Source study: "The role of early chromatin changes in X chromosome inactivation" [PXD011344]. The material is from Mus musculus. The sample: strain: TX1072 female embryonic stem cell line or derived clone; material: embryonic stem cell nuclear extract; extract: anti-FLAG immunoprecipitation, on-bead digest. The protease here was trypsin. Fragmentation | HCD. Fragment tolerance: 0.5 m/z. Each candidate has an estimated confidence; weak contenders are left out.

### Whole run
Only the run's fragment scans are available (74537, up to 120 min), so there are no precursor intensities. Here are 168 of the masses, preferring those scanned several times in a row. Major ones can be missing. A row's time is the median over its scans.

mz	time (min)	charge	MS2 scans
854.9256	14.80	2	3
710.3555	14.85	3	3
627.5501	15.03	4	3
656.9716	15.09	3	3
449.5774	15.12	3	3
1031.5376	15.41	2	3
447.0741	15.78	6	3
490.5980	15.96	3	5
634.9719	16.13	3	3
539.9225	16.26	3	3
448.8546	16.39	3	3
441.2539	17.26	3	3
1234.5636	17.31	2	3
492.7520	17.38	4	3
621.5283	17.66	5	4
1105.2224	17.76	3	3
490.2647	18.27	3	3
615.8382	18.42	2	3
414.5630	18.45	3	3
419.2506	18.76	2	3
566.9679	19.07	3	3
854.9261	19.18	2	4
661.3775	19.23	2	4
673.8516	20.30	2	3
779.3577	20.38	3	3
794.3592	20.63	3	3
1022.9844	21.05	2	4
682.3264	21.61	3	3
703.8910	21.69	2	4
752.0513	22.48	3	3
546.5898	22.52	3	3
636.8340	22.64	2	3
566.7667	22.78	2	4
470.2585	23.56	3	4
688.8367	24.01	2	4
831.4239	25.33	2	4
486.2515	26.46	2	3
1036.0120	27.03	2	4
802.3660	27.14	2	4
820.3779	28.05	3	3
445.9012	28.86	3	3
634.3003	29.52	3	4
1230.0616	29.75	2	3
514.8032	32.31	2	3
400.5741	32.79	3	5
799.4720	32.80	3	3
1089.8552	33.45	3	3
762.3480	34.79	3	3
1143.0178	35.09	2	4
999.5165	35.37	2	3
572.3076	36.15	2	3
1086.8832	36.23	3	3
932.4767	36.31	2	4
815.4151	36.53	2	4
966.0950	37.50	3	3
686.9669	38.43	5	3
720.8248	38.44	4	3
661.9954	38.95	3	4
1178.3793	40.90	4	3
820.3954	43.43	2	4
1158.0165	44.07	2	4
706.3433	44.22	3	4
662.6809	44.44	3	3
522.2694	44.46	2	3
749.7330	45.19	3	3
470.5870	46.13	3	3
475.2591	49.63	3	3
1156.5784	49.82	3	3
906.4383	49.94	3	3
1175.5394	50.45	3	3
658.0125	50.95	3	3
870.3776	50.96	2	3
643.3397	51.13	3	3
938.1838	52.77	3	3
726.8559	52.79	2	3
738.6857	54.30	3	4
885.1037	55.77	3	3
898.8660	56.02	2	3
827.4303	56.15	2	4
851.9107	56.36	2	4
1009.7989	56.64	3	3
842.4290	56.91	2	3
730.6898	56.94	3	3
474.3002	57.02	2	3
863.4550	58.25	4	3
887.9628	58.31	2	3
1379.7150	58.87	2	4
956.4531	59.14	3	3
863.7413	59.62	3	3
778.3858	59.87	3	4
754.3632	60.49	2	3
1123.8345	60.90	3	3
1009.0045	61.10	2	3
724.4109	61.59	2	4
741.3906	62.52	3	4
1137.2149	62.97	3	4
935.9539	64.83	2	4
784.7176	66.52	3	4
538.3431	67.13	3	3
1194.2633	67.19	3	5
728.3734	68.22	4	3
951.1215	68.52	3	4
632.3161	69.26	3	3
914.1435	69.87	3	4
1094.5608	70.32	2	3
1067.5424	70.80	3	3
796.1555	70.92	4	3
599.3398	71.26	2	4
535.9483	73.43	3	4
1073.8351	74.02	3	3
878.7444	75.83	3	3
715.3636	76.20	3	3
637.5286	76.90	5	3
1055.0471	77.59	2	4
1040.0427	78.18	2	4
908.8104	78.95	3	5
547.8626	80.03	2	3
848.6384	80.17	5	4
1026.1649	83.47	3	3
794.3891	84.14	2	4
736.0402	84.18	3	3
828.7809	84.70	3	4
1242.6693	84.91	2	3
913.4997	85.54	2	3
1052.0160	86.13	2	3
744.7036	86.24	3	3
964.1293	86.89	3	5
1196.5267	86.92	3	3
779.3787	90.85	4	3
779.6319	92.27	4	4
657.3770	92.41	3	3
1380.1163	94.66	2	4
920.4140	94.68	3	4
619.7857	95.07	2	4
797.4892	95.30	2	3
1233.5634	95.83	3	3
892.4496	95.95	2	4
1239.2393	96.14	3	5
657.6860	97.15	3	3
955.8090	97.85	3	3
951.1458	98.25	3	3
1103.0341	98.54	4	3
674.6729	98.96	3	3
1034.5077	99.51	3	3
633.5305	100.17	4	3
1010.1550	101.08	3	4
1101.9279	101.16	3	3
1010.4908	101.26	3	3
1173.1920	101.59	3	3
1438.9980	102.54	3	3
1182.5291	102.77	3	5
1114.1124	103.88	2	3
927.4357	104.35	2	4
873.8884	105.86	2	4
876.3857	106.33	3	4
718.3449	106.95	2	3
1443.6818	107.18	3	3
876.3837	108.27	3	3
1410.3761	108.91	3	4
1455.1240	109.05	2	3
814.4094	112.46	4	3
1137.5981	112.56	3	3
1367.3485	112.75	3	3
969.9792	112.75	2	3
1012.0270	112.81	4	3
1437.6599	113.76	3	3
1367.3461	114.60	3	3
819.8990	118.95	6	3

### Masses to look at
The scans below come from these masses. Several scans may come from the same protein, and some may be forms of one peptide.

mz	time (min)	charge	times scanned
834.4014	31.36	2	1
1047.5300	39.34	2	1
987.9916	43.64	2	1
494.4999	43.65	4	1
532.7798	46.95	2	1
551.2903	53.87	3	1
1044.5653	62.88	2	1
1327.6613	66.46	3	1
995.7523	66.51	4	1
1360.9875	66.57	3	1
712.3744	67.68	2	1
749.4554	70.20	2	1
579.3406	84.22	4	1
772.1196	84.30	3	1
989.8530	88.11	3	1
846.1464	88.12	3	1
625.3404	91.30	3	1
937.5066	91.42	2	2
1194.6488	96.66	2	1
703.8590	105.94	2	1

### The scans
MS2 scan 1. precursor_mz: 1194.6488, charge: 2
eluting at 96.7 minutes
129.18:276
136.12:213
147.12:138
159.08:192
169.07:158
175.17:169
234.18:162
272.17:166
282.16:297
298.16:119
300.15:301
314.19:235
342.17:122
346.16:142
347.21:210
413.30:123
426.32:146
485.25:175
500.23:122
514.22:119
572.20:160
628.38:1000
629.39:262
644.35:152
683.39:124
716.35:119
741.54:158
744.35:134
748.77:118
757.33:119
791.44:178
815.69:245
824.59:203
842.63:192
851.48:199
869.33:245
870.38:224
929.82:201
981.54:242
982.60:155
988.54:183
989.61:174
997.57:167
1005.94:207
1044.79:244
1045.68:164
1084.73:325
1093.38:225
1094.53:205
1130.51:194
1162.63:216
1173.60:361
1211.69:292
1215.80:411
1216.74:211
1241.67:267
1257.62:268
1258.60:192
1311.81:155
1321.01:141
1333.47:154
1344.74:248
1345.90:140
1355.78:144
Ions assigned:
- 147.12: y1+
- 234.18: y2+
- 347.21: y3+
- 628.38: y6+
- 741.54: y7+
- 842.63: y8+
- 1215.80: y11+
- 1344.74: y12+
- 300.15: b2+
- 413.30: b3+
- 744.35: b6+
- 1173.60: b10+
- 129.18: y1-H2O+
- 282.16: b2-H2O+
- 272.17: a2+
- 716.35: a6+
- 824.59: b14++ or y8-H2O+
- 988.54: y9-NH3+ or y18++
- 136.12: imm Y
- 159.08: imm W
- 629.39: y6+ isotope
- 1216.74: y11+ isotope
- 1345.90: y12+ isotope
ID: LWLEAMDGKEPIYTLPAIISK
Reliability: 0.99

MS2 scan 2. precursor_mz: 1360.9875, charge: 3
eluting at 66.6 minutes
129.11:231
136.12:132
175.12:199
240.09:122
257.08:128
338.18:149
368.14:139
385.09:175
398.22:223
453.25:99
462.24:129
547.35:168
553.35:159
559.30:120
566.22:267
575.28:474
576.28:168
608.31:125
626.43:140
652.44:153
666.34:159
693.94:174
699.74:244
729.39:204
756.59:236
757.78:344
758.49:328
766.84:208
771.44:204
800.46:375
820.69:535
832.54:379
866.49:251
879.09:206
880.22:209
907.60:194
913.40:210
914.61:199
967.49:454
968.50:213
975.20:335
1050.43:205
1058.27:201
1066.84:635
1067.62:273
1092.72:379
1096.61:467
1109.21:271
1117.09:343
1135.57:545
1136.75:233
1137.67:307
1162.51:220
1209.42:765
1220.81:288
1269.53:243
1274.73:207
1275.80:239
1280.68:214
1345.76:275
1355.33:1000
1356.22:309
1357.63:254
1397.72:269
Ions assigned:
- 175.12: y1+
- 338.18: y2+
- 566.22: y4+
- 729.39: y5+
- 800.46: y6+
- 913.40: y7+
- 1050.43: y8+
- 1137.67: y9+
- 1397.72: y11+
- 756.59: y12++
- 1066.84: y18++
- 1117.09: y19++
- 1209.42: y21++
- 1274.73: y22++
- 575.28: b5+
- 866.49: b8+
- 967.49: b9+
- 1135.57: b11+
- 652.44: b13++
- 766.84: b15++
- 832.54: b16++
- 975.20: b19++
- 129.11: a1+
- 547.35: a5+
- 136.12: imm Y
- 576.28: b5+ isotope
- 968.50: b9+ isotope
- 1136.75: b11+ isotope
ID: RPSYAPPPTPAPATQMPSTPGFVGYNPYSHLAYNNYR selected as M+1
Reliability: 0.75
Other contenders: RPSYAPPPTPAPATQMPSTPGFVGYN[+0.9840]PYSHLAYNNYR (0.10)
Deamidation and a 13C precursor both add about 1 Da.

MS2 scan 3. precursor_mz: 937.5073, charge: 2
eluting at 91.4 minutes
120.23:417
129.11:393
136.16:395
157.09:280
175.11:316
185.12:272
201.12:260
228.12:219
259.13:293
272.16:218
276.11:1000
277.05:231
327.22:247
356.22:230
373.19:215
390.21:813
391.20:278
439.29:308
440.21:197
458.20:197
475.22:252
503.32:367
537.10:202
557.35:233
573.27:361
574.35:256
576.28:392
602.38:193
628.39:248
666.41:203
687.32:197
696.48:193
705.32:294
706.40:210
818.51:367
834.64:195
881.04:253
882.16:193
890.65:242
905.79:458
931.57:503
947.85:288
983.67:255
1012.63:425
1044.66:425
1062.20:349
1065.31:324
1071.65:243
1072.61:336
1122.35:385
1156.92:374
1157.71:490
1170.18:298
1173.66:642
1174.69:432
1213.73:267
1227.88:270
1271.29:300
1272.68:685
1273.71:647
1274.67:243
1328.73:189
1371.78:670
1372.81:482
Ions assigned:
- 439.29: y3+
- 576.28: y4+
- 705.32: y5+
- 818.51: y6+
- 931.57: y7+
- 1044.66: y8+
- 1173.66: y9+
- 1272.68: y10+
- 1371.78: y11+
- 390.21: b3+
- 503.32: b4+
- 602.38: b5+
- 129.11: y1-H2O+
- 687.32: y5-H2O+
- 373.19: b3-NH3+
- 475.22: a4+
- 259.13: b2-NH3+ or y2-NH3+
- 276.11: y2+ or b2+
- 136.16: imm Y
- 391.20: b3+ isotope
- 1174.69: y9+ isotope
- 1273.71: y10+ isotope
- 1372.81: y11+ isotope
ID: FQNIVVEILIEHYEK
Reliability: 0.99

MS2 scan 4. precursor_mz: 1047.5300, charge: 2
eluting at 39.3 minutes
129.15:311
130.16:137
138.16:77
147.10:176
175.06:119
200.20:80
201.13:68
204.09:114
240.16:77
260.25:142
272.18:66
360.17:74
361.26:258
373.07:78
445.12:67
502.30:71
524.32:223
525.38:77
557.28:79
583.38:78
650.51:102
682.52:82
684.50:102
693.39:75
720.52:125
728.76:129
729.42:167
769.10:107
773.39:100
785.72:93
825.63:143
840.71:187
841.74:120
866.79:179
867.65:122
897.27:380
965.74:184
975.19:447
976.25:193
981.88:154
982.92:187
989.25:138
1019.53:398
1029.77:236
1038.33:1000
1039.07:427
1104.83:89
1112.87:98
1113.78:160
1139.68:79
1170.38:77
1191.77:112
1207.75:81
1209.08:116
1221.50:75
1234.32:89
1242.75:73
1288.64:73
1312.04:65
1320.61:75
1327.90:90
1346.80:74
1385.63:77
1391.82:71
Ions assigned:
- 147.10: y1+
- 260.25: y2+
- 361.26: y3+
- 524.32: y4+
- 1207.75: y10+
- 1320.61: y11+
- 1391.82: y12+
- 982.92: y17++
- 445.12: b4+
- 773.39: b7+
- 1385.63: b12+
- 693.39: b12++
- 129.15: y1-H2O+
- 557.28: b5-NH3+
- 1139.68: b10-NH3+
- 1038.33: p-H2O++
- 525.38: y4+ isotope
ID: EAEDEQAINRQTALYTLK selected as M+1
Reliability: 0.99

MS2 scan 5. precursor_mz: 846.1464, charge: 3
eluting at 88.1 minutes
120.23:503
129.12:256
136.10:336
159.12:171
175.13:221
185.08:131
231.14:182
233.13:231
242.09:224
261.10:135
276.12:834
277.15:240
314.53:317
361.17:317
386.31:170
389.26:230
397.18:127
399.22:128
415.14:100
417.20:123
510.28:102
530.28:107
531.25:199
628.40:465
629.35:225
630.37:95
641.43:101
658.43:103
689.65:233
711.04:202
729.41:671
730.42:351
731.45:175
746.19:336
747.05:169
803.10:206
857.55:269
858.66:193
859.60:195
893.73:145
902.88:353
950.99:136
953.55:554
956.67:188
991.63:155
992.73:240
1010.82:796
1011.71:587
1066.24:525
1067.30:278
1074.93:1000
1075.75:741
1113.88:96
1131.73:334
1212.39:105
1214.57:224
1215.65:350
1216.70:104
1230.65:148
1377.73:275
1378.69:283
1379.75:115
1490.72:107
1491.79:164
Ions assigned:
- 175.13: y1+
- 1378.69: y12+
- 1491.79: y13+
- 746.19: y13++
- 185.08: b2+
- 628.40: b7+
- 1131.73: b22++
- 531.25: y4+ or b6+
- 629.35: b7+ isotope
- 1379.75: y12+ isotope
ID: LASTASPVVMSLLLNLGSHIKEVR selected as M+1
Reliability: 0.10
Other contenders: LASTASPVVMSLLLNLGSHIKEVR[+0.9840] (0.10); LASTASPVVMSLLLN[+0.9840]LGSHIKEVR (0.05)

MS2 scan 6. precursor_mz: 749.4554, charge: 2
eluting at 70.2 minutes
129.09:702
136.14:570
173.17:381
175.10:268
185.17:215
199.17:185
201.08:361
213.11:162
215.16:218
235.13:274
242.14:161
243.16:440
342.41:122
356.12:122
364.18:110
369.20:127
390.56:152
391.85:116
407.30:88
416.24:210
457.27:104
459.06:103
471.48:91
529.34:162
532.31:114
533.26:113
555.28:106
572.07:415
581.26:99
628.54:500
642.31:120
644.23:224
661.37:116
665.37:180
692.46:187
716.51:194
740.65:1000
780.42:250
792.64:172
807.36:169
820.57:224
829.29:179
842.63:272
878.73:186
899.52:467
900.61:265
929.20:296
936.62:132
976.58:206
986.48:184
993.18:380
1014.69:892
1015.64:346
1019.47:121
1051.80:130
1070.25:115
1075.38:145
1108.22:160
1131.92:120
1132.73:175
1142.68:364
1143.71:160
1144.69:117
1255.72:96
Ions assigned:
- 175.10: y1+
- 416.24: y4+
- 529.34: y5+
- 642.31: y6+
- 842.63: y8+
- 899.52: y9+
- 1014.69: y10+
- 1142.68: y11+
- 572.07: y11++
- 1255.72: y12+
- 628.54: y12++
- 243.16: b2+
- 356.12: b3+
- 581.26: b5-H2O+
- 215.16: a2+
- 740.65: p-H2O++
- 900.61: y9+ isotope
- 1015.64: y10+ isotope
- 1143.71: y11+ isotope
ID: ELLKDGSLLIGALR
Reliability: 0.99

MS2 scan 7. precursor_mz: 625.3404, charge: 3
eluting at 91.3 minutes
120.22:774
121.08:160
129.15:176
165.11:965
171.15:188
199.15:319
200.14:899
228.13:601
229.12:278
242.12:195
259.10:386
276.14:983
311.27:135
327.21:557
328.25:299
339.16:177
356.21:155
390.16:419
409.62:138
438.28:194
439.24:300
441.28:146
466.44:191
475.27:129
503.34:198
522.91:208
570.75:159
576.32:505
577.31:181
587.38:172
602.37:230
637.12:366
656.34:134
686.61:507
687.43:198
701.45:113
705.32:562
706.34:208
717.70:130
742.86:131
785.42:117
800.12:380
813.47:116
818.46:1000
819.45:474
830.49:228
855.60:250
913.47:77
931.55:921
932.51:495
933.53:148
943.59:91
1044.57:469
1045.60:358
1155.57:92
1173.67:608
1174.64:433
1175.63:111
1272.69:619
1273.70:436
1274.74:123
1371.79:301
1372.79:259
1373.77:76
The same neutral mass as scan 3, at another charge and at about the same time. Shared peaks include scan 3's y4+, y5+, y6+, y7+, y8+, y9+, y10+ and y11+.
Ions assigned:
- 439.24: y3+
- 576.32: y4+
- 705.32: y5+
- 818.46: y6+
- 409.62: y6++
- 931.55: y7+
- 466.44: y7++
- 311.27: y7+++
- 1044.57: y8+
- 522.91: y8++
- 1173.67: y9+
- 587.38: y9++
- 1272.69: y10+
- 637.12: y10++
- 1371.79: y11+
- 686.61: y11++
- 742.86: y12++
- 390.16: b3+
- 503.34: b4+
- 602.37: b5+
- 701.45: b6+
- 830.49: b7+
- 943.59: b8+
- 129.15: y1-H2O+
- 913.47: y7-H2O+
- 1155.57: y9-H2O+
- 475.27: a4+
- 259.10: b2-NH3+ or y2-NH3+
- 276.14: y2+ or b2+
- 800.12: y13++ or b13++
- 855.60: b14-H2O++ or y14-NH3++
- 120.22: imm F
- 577.31: y4+ isotope
- 706.34: y5+ isotope
- 819.45: y6+ isotope
- 932.51: y7+ isotope
- 1045.60: y8+ isotope
- 1174.64: y9+ isotope
- 1273.70: y10+ isotope
- 1372.79: y11+ isotope
ID: FQNIVVEILIEHYEK
Reliability: 0.99

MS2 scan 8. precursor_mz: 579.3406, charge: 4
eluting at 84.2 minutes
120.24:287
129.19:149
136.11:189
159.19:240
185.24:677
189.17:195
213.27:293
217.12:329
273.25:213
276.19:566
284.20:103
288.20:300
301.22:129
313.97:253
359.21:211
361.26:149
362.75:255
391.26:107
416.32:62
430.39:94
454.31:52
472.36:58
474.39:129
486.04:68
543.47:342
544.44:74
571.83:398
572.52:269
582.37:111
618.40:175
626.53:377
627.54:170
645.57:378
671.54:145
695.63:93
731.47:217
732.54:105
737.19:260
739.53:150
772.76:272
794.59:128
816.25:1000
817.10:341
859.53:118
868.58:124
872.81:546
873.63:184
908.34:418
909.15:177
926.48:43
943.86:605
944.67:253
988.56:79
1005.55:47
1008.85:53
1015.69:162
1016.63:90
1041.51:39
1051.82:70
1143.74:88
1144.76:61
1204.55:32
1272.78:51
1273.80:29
Ions assigned:
- 288.20: y2+
- 416.32: y3+
- 626.53: y5+
- 313.97: y5++
- 739.53: y6+
- 868.58: y7+
- 1015.69: y8+
- 1143.74: y9+
- 572.52: y9++
- 1272.78: y10+
- 737.19: y12++
- 772.76: y13++
- 816.25: y14++
- 872.81: y15++
- 582.37: y15+++
- 908.34: y16++
- 943.86: y17++
- 1051.82: y19++
- 213.27: b2+
- 185.24: a2+
- 472.36: a5+
- 120.24: imm F
- 627.54: y5+ isotope
- 1016.63: y8+ isotope
- 1144.76: y9+ isotope
- 1273.80: y10+ isotope
ID: VLSEAAISASLEKFEIPLKIR
Reliability: 0.99

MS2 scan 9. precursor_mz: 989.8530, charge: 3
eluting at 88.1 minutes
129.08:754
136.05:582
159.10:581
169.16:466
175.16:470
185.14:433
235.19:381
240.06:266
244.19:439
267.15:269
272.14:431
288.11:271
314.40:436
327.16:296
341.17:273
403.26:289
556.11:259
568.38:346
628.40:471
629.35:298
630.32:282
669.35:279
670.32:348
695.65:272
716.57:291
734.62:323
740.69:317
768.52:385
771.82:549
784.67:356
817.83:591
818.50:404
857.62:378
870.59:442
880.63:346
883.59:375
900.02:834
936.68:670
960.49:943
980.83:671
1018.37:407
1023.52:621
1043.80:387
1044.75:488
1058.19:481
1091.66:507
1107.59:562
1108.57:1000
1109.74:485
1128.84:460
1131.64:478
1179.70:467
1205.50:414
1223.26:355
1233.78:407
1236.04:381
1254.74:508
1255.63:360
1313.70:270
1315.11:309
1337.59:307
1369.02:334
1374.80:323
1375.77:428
Ions assigned:
- 175.16: y1+
- 288.11: y2+
- 556.11: y9++
- 403.26: b4+
- 159.10: imm W
ID: MASILSRLGSSRGQNSPLPPWAHSM[+15.9949]LR selected as M+2
Reliability: 0.15
Other contenders: GVTPDSAEM[+15.9949]LPPNFRSAAAGALGSPGLPLR selected as M+2 (0.10)
The evidence is split between these peptides.

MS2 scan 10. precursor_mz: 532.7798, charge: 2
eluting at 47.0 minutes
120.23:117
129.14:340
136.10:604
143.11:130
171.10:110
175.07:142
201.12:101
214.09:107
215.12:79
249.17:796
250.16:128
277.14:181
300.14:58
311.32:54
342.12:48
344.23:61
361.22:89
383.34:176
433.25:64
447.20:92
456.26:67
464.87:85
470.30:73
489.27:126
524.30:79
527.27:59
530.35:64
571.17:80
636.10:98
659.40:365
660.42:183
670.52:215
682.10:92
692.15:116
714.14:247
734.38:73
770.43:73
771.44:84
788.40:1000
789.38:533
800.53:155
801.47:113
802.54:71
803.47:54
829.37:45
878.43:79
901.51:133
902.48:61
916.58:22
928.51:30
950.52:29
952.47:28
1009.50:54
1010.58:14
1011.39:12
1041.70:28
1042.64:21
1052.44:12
Ions assigned:
- 175.07: y1+
- 361.22: y2+
- 489.27: y3+
- 659.40: y5+
- 788.40: y6+
- 901.51: y7+
- 277.14: b2+
- 344.23: y2-NH3+
- 770.43: y6-H2O+
- 771.44: y6-NH3+
- 249.17: a2+
- 660.42: y5+ isotope
- 789.38: y6+ isotope
- 902.48: y7+ isotope
ID: YIEGLQWR
Reliability: 0.99

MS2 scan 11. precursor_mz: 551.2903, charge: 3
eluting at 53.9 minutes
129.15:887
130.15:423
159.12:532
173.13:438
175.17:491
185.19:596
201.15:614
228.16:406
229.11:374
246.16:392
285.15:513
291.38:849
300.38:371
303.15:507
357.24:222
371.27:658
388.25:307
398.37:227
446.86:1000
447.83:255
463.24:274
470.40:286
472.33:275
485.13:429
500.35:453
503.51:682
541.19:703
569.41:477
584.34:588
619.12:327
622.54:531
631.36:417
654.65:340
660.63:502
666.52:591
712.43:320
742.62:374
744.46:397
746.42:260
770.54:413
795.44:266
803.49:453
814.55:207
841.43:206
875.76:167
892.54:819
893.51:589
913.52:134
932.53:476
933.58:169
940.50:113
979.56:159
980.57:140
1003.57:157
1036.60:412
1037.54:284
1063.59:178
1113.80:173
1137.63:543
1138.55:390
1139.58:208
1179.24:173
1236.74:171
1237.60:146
Ions assigned:
- 388.25: y3+
- 666.52: y5+
- 795.44: y6+
- 892.54: y7+
- 446.86: y7++
- 979.56: y8+
- 1036.60: y9+
- 1137.63: y10+
- 569.41: y10++
- 1236.74: y11+
- 619.12: y11++
- 246.16: b2+
- 303.15: b3+
- 129.15: y1-H2O+
- 398.37: y6++ or b4-H2O+
- 893.51: y7+ isotope
- 1037.54: y9+ isotope
- 1138.55: y10+ isotope
- 1237.60: y11+ isotope
ID: MNGLVTGSPEMFKLK
Reliability: 0.99

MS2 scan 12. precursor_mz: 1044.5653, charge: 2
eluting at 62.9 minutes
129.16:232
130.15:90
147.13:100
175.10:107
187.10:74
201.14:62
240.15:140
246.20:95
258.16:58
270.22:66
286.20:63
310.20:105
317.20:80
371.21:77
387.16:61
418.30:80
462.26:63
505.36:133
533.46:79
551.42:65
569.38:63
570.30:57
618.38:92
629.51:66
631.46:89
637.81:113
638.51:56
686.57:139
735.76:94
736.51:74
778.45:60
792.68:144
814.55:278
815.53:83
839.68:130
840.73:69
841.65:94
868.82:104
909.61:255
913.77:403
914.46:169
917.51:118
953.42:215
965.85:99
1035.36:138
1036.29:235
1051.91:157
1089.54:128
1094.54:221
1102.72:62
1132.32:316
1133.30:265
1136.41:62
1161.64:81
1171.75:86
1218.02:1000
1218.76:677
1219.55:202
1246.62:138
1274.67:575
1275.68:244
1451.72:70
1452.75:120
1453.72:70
Ions assigned:
- 147.13: y1+
- 246.20: y2+
- 317.20: y3+
- 418.30: y4+
- 505.36: y5+
- 618.38: y6+
- 814.55: y8+
- 1171.75: y11+
- 917.51: b8+
- 1161.64: b10+
- 1274.67: b11+
- 686.57: b12++
- 792.68: b14++
- 129.16: y1-H2O+
- 909.61: y9-H2O+
- 1452.75: b13-H2O+
- 1246.62: a11+
- 1035.36: p-H2O++
- 815.53: y8+ isotope
- 1275.68: b11+ isotope
ID: NFGAQNREPFIPVLSTAVK
Reliability: 0.99

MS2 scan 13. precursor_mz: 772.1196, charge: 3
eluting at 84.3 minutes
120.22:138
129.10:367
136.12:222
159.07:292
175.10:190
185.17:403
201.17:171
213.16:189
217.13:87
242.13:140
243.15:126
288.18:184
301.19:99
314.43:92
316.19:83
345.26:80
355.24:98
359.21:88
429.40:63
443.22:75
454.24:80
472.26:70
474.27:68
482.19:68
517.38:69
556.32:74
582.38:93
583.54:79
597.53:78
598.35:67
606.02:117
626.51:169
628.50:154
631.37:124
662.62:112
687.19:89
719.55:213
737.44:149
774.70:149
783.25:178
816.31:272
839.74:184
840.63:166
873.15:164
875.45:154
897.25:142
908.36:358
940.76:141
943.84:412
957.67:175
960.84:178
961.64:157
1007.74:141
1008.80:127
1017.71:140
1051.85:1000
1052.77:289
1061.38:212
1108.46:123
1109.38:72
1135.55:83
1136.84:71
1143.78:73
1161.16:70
Same neutral mass as scan 8, in a different charge state and at about the same time. Shared peaks include that scan's y5+, y9+, y12++, y14++, y15+++, y16++, y17++ and y19++.
Ions assigned:
- 175.10: y1+
- 288.18: y2+
- 626.51: y5+
- 1143.78: y9+
- 737.44: y12++
- 816.31: y14++
- 582.38: y15+++
- 908.36: y16++
- 606.02: y16+++
- 943.84: y17++
- 1051.85: y19++
- 1108.46: y20++
- 213.16: b2+
- 429.40: b4+
- 482.19: b5-H2O+
- 185.17: a2+
- 472.26: a5+
- 120.22: imm F
ID: VLSEAAISASLEKFEIPLKIR
Reliability: 0.99

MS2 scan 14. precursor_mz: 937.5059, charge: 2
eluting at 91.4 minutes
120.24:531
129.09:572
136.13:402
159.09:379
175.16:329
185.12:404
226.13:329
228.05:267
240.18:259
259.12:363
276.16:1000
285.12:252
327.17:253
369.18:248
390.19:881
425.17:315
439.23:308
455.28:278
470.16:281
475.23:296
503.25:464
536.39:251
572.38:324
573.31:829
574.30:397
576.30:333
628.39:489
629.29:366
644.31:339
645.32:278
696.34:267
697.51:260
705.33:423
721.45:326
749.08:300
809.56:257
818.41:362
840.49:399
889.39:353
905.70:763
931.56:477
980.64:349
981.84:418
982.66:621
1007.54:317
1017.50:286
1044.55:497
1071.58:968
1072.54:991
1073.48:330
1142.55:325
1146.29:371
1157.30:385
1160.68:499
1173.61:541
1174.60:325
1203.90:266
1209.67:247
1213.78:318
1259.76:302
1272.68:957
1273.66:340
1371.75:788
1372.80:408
Same neutral mass as scan 7, at another charge and at about the same time. The peaks in common include that scan's y4+, y5+, y6+, y7+, y8+, y9+, y10+ and y11+.
Ions assigned:
- 439.23: y3+
- 576.30: y4+
- 705.33: y5+
- 818.41: y6+
- 931.56: y7+
- 1044.55: y8+
- 1173.61: y9+
- 1272.68: y10+
- 1371.75: y11+
- 390.19: b3+
- 503.25: b4+
- 129.09: y1-H2O+
- 475.23: a4+
- 259.12: b2-NH3+ or y2-NH3+
- 276.16: y2+ or b2+
- 136.13: imm Y
- 1174.60: y9+ isotope
- 1273.66: y10+ isotope
- 1372.80: y11+ isotope
ID: FQNIVVEILIEHYEK
Reliability: 0.99

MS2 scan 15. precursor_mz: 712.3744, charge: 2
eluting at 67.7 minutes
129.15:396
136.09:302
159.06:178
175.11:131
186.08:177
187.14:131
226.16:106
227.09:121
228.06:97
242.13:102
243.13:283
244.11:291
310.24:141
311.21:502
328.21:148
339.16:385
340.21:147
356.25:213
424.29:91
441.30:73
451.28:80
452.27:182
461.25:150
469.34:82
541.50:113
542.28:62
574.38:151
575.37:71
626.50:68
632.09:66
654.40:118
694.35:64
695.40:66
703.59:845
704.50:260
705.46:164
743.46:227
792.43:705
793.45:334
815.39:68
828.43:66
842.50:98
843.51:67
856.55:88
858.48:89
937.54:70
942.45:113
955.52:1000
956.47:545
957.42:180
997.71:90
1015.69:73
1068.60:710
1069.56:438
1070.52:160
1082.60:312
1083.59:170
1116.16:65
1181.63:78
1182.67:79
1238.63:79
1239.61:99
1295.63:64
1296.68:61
Ions assigned:
- 175.11: y1+
- 461.25: y4+
- 574.38: y5+
- 705.46: y6+
- 792.43: y7+
- 955.52: y8+
- 1068.60: y9+
- 1181.63: y10+
- 1238.63: y11+
- 1295.63: y12+
- 186.08: b2+
- 243.13: b3+
- 356.25: b4+
- 469.34: b5+
- 937.54: y8-H2O+
- 226.16: b3-NH3+
- 339.16: b4-NH3+
- 451.28: b5-H2O+
- 452.27: b5-NH3+
- 328.21: a4+
- 441.30: a5+
- 703.59: p-H2O++
- 136.09: imm Y
- 575.37: y5+ isotope
- 793.45: y7+ isotope
- 956.47: y8+ isotope
- 1069.56: y9+ isotope
- 1296.68: y12+ isotope
ID: QGGILYSMLTNAR
Reliability: 0.99

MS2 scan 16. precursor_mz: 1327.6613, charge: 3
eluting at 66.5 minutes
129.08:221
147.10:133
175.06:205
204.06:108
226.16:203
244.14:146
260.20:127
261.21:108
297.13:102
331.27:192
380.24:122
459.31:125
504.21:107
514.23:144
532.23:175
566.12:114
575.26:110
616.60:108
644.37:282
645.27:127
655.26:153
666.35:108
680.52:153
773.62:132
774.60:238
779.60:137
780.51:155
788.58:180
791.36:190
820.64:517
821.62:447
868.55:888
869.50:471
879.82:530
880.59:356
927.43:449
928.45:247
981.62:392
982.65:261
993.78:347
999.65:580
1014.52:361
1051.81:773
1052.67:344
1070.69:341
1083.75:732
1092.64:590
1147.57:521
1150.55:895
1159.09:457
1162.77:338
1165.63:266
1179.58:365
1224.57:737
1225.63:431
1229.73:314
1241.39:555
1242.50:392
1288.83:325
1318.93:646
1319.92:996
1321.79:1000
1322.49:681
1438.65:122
Ions assigned:
- 147.10: y1+
- 260.20: y2+
- 331.27: y3+
- 459.31: y4+
- 868.55: y9+
- 981.62: y10+
- 616.60: y12++
- 1288.83: y13+
- 680.52: y14++
- 1051.81: y21++
- 644.37: b5+
- 927.43: b8+
- 1224.57: b11+
- 1070.69: b30+++
- 129.08: y1-H2O+ or a1+
- 780.51: y16++ or b7-H2O+
- 645.27: b5+ isotope
- 869.50: y9+ isotope
- 928.45: b8+ isotope
- 982.65: y10+ isotope
- 1225.63: b11+ isotope
ID: RQETEGPEPAEPQATEQPQMVSAEAGHLLPAAAVQAIK selected as M+1
Reliability: 0.25
Other contenders: RQETEGPEPAEPQATEQPQ[+0.9840]MVSAEAGHLLPAAAVQAIK (0.20); RQETEGPEPAEPQATEQ[+0.9840]PQMVSAEAGHLLPAAAVQAIK (0.15); RQETEGPEPAEPQ[+0.9840]ATEQPQMVSAEAGHLLPAAAVQAIK (0.15)

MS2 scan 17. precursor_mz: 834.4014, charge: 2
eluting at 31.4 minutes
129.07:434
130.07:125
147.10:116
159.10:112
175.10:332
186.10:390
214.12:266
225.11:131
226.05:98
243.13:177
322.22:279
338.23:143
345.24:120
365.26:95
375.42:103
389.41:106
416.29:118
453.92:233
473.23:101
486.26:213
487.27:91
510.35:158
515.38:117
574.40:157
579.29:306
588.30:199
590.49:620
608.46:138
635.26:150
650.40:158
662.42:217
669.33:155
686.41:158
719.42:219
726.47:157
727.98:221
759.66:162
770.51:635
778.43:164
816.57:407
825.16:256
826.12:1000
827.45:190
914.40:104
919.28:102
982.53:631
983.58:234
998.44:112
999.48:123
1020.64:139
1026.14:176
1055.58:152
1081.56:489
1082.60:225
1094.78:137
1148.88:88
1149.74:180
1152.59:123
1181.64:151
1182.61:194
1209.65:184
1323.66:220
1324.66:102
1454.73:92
Ions assigned:
- 175.10: y1+
- 608.46: y5+
- 982.53: y8+
- 1081.56: y9+
- 1209.65: y10+
- 1323.66: y11+
- 662.42: y11++
- 1454.73: y12+
- 727.98: y12++
- 214.12: b2+
- 345.24: b3+
- 686.41: b6+
- 574.40: b10++
- 669.33: b6-NH3+
- 186.10: a2+
- 983.58: y8+ isotope
- 1082.60: y9+ isotope
- 1324.66: y11+ isotope
ID: NVMNKVNEMSAFQR
Reliability: 0.90

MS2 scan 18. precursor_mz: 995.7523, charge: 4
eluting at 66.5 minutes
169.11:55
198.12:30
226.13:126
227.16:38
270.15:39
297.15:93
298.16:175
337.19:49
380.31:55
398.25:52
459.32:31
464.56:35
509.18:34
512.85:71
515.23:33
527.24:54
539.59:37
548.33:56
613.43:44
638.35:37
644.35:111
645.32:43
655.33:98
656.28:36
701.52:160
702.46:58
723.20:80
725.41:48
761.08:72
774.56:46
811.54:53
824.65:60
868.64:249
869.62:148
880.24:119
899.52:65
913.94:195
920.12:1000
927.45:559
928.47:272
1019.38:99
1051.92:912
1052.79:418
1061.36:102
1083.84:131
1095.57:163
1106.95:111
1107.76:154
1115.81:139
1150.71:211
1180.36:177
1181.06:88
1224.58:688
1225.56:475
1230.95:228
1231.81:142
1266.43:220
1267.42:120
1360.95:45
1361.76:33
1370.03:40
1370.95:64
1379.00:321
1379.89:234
Ions assigned:
- 459.32: y4+
- 868.64: y9+
- 1231.81: y12+
- 1051.92: y21++
- 1115.81: y22++
- 1180.36: y23++
- 1230.95: y24++
- 1266.43: y25++
- 1379.00: y27++
- 515.23: b4+
- 644.35: b5+
- 927.45: b8+
- 512.85: b9++
- 1095.57: b10+
- 1224.58: b11+
- 725.41: b13++
- 761.08: b14++
- 811.54: b15++
- 899.52: a8+
- 701.52: b6+ or y21+++
- 645.32: b5+ isotope
- 869.62: y9+ isotope
- 928.47: b8+ isotope
- 1225.56: b11+ isotope
ID: RQETEGPEPAEPQATEQPQMVSAEAGHLLPAAAVQAIK
Reliability: 0.90

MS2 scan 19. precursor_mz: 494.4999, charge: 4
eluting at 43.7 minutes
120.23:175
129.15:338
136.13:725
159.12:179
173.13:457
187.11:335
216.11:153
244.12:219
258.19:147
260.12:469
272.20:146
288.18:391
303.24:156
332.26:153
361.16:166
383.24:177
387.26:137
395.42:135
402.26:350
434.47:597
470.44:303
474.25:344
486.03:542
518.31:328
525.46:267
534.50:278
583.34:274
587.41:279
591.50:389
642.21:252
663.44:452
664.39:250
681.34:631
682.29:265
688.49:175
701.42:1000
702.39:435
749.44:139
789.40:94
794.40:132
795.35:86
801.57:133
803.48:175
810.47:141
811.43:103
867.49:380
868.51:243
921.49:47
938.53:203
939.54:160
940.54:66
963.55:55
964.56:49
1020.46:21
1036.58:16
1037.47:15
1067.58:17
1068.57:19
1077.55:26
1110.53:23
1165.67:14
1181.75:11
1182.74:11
Ions assigned:
- 303.24: y2+
- 402.26: y3+
- 663.44: y5+
- 810.47: y6+
- 867.49: y7+
- 434.47: y7++
- 938.53: y8+
- 1067.58: y9+
- 534.50: y9++
- 1181.75: y10+
- 591.50: y10++
- 258.19: b2+
- 387.26: b3+
- 518.31: b4+
- 681.34: b5+
- 794.40: b6+
- 1037.47: b8+
- 1165.67: b10+
- 583.34: b10++
- 129.15: y1-H2O+
- 921.49: y8-NH3+
- 525.46: y9-H2O++
- 1020.46: b8-NH3+
- 332.26: y5++ or b5-H2O++
- 120.23: imm F
- 136.13: imm Y
- 664.39: y5+ isotope
- 682.29: b5+ isotope
- 795.35: b6+ isotope
- 868.51: y7+ isotope
ID: KEEMYLNEAGFNFVRK
Reliability: 0.99

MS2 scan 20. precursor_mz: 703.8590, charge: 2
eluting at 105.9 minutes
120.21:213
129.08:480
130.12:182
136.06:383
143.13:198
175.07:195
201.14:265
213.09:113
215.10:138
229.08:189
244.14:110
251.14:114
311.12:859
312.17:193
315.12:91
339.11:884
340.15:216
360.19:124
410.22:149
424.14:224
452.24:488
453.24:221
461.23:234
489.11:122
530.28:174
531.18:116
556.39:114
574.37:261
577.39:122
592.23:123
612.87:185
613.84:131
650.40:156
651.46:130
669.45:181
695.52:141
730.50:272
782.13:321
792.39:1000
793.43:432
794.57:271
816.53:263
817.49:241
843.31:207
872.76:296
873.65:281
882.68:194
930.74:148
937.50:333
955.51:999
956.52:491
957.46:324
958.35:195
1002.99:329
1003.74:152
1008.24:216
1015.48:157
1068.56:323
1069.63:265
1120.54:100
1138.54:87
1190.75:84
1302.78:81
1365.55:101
Compared with scan 15, the neutral mass is about 17.03 Da lighter. The peaks in common include scan 15's y1+, y4+, y5+, y7+, y8+ and y9+. Moved by the same mass: that scan's b4+ to 339.11, b5+ to 452.24.
Ions assigned:
- 175.07: y1+
- 360.19: y3+
- 461.23: y4+
- 574.37: y5+
- 792.39: y7+
- 955.51: y8+
- 1068.56: y9+
- 339.11: b4+
- 452.24: b5+
- 229.08: y2-NH3+
- 556.39: y5-H2O+
- 311.12: a4+
- 136.06: imm Y
- 793.43: y7+ isotope
- 956.52: y8+ isotope
- 1069.63: y9+ isotope
ID: [-17.0265]-QGGILYSMLTNAR
Reliability: 0.99

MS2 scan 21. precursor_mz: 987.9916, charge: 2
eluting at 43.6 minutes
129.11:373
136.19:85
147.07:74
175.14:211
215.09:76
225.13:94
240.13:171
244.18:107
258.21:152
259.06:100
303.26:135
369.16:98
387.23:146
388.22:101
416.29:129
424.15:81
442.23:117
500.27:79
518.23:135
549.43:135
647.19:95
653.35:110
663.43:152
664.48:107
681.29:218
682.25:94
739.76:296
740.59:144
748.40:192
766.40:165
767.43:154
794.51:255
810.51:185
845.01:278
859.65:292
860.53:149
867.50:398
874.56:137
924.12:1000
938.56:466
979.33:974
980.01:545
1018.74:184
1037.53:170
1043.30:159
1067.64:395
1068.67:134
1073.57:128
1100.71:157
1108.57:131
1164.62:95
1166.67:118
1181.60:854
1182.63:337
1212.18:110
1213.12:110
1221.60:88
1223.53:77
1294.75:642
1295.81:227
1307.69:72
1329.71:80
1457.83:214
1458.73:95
Same neutral mass as scan 19, at another charge and at about the same time. Recurring here: that scan's b8+, y2+, y5+, y6+, y7+, y8+, y9+ and y10+.
Ions assigned:
- 147.07: y1+
- 303.26: y2+
- 549.43: y4+
- 663.43: y5+
- 810.51: y6+
- 867.50: y7+
- 938.56: y8+
- 1067.64: y9+
- 1181.60: y10+
- 1294.75: y11+
- 1457.83: y12+
- 859.65: y14++
- 924.12: y15++
- 258.21: b2+
- 387.23: b3+
- 518.23: b4+
- 681.29: b5+
- 794.51: b6+
- 1037.53: b8+
- 1108.57: b9+
- 129.11: y1-H2O+
- 1164.62: y10-NH3+
- 240.13: b2-H2O+
- 369.16: b3-H2O+
- 500.27: b4-H2O+
- 653.35: a5+
- 766.40: a6+
- 979.33: p-H2O++
- 136.19: imm Y
- 682.25: b5+ isotope
- 1068.67: y9+ isotope
- 1182.63: y10+ isotope
- 1295.81: y11+ isotope
- 1458.73: y12+ isotope
ID: KEEMYLNEAGFNFVRK
Reliability: 0.99

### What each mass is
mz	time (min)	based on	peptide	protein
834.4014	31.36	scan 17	NVMNKVNEMSAFQR	Acsl3
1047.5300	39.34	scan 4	EAEDEQAINRQTALYTLK selected as M+1	Heatr1
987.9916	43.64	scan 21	KEEMYLNEAGFNFVRK	Arhgap42
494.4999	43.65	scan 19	KEEMYLNEAGFNFVRK	Arhgap42
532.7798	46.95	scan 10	YIEGLQWR	Nr0b1
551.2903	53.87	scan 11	MNGLVTGSPEMFKLK	Arhgap42
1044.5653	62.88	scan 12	NFGAQNREPFIPVLSTAVK	Heatr1
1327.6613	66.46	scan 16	RQETEGPEPAEPQATEQPQMVSAEAGHLLPAAAVQAIK selected as M+1 (only a guess)	Nr0b1, if the peptide is right
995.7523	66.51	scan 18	RQETEGPEPAEPQATEQPQMVSAEAGHLLPAAAVQAIK	Nr0b1
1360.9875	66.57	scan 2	RPSYAPPPTPAPATQMPSTPGFVGYNPYSHLAYNNYR selected as M+1 (uncertain)	Smarce1
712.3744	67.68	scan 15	QGGILYSMLTNAR	Nr0b1
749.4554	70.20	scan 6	ELLKDGSLLIGALR	Arhgap42
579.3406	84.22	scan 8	VLSEAAISASLEKFEIPLKIR	Acsl3
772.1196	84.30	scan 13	VLSEAAISASLEKFEIPLKIR	Acsl3
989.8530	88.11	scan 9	MASILSRLGSSRGQNSPLPPWAHSM[+15.9949]LR selected as M+2 (only a guess)	-
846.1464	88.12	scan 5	LASTASPVVMSLLLNLGSHIKEVR selected as M+1 (only a guess)	Heatr1, if the peptide is right
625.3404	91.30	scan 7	FQNIVVEILIEHYEK	Arhgap42
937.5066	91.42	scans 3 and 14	FQNIVVEILIEHYEK	Arhgap42
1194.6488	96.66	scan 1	LWLEAMDGKEPIYTLPAIISK	Arhgap42
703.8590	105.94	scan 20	[-17.0265]-QGGILYSMLTNAR	Nr0b1

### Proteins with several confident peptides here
- Scans 1, 3, 6, 7, 11, 14, 19 and 21: 5 peptides of Rho GTPase-activating protein 42 (Arhgap42, B2RQE8). These scans cover residues 38-51, 277-291, 330-366 and 522-536 of its 841 residues.
- Scans 4 and 12: 2 peptides of HEAT repeat-containing protein 1 (Heatr1, G3X9B1). These scans cover residues 1657-1674 and 1679-1697 of its 2143 residues. Scan 5 may belong here too.
- Scans 8, 13 and 17: 2 peptides of Fatty acid CoA ligase Acsl3 (Acsl3, Q9CZW4). These scans cover residues 393-406 and 661-681 of its 720 residues.
- Scans 10, 15, 18 and 20: 3 peptides of Nuclear receptor subfamily 0 group B member 1 (Nr0b1, Q61066). These scans cover residues 76-88, 327-364 and 401-408 of its 472 residues. Scan 16 may belong here too.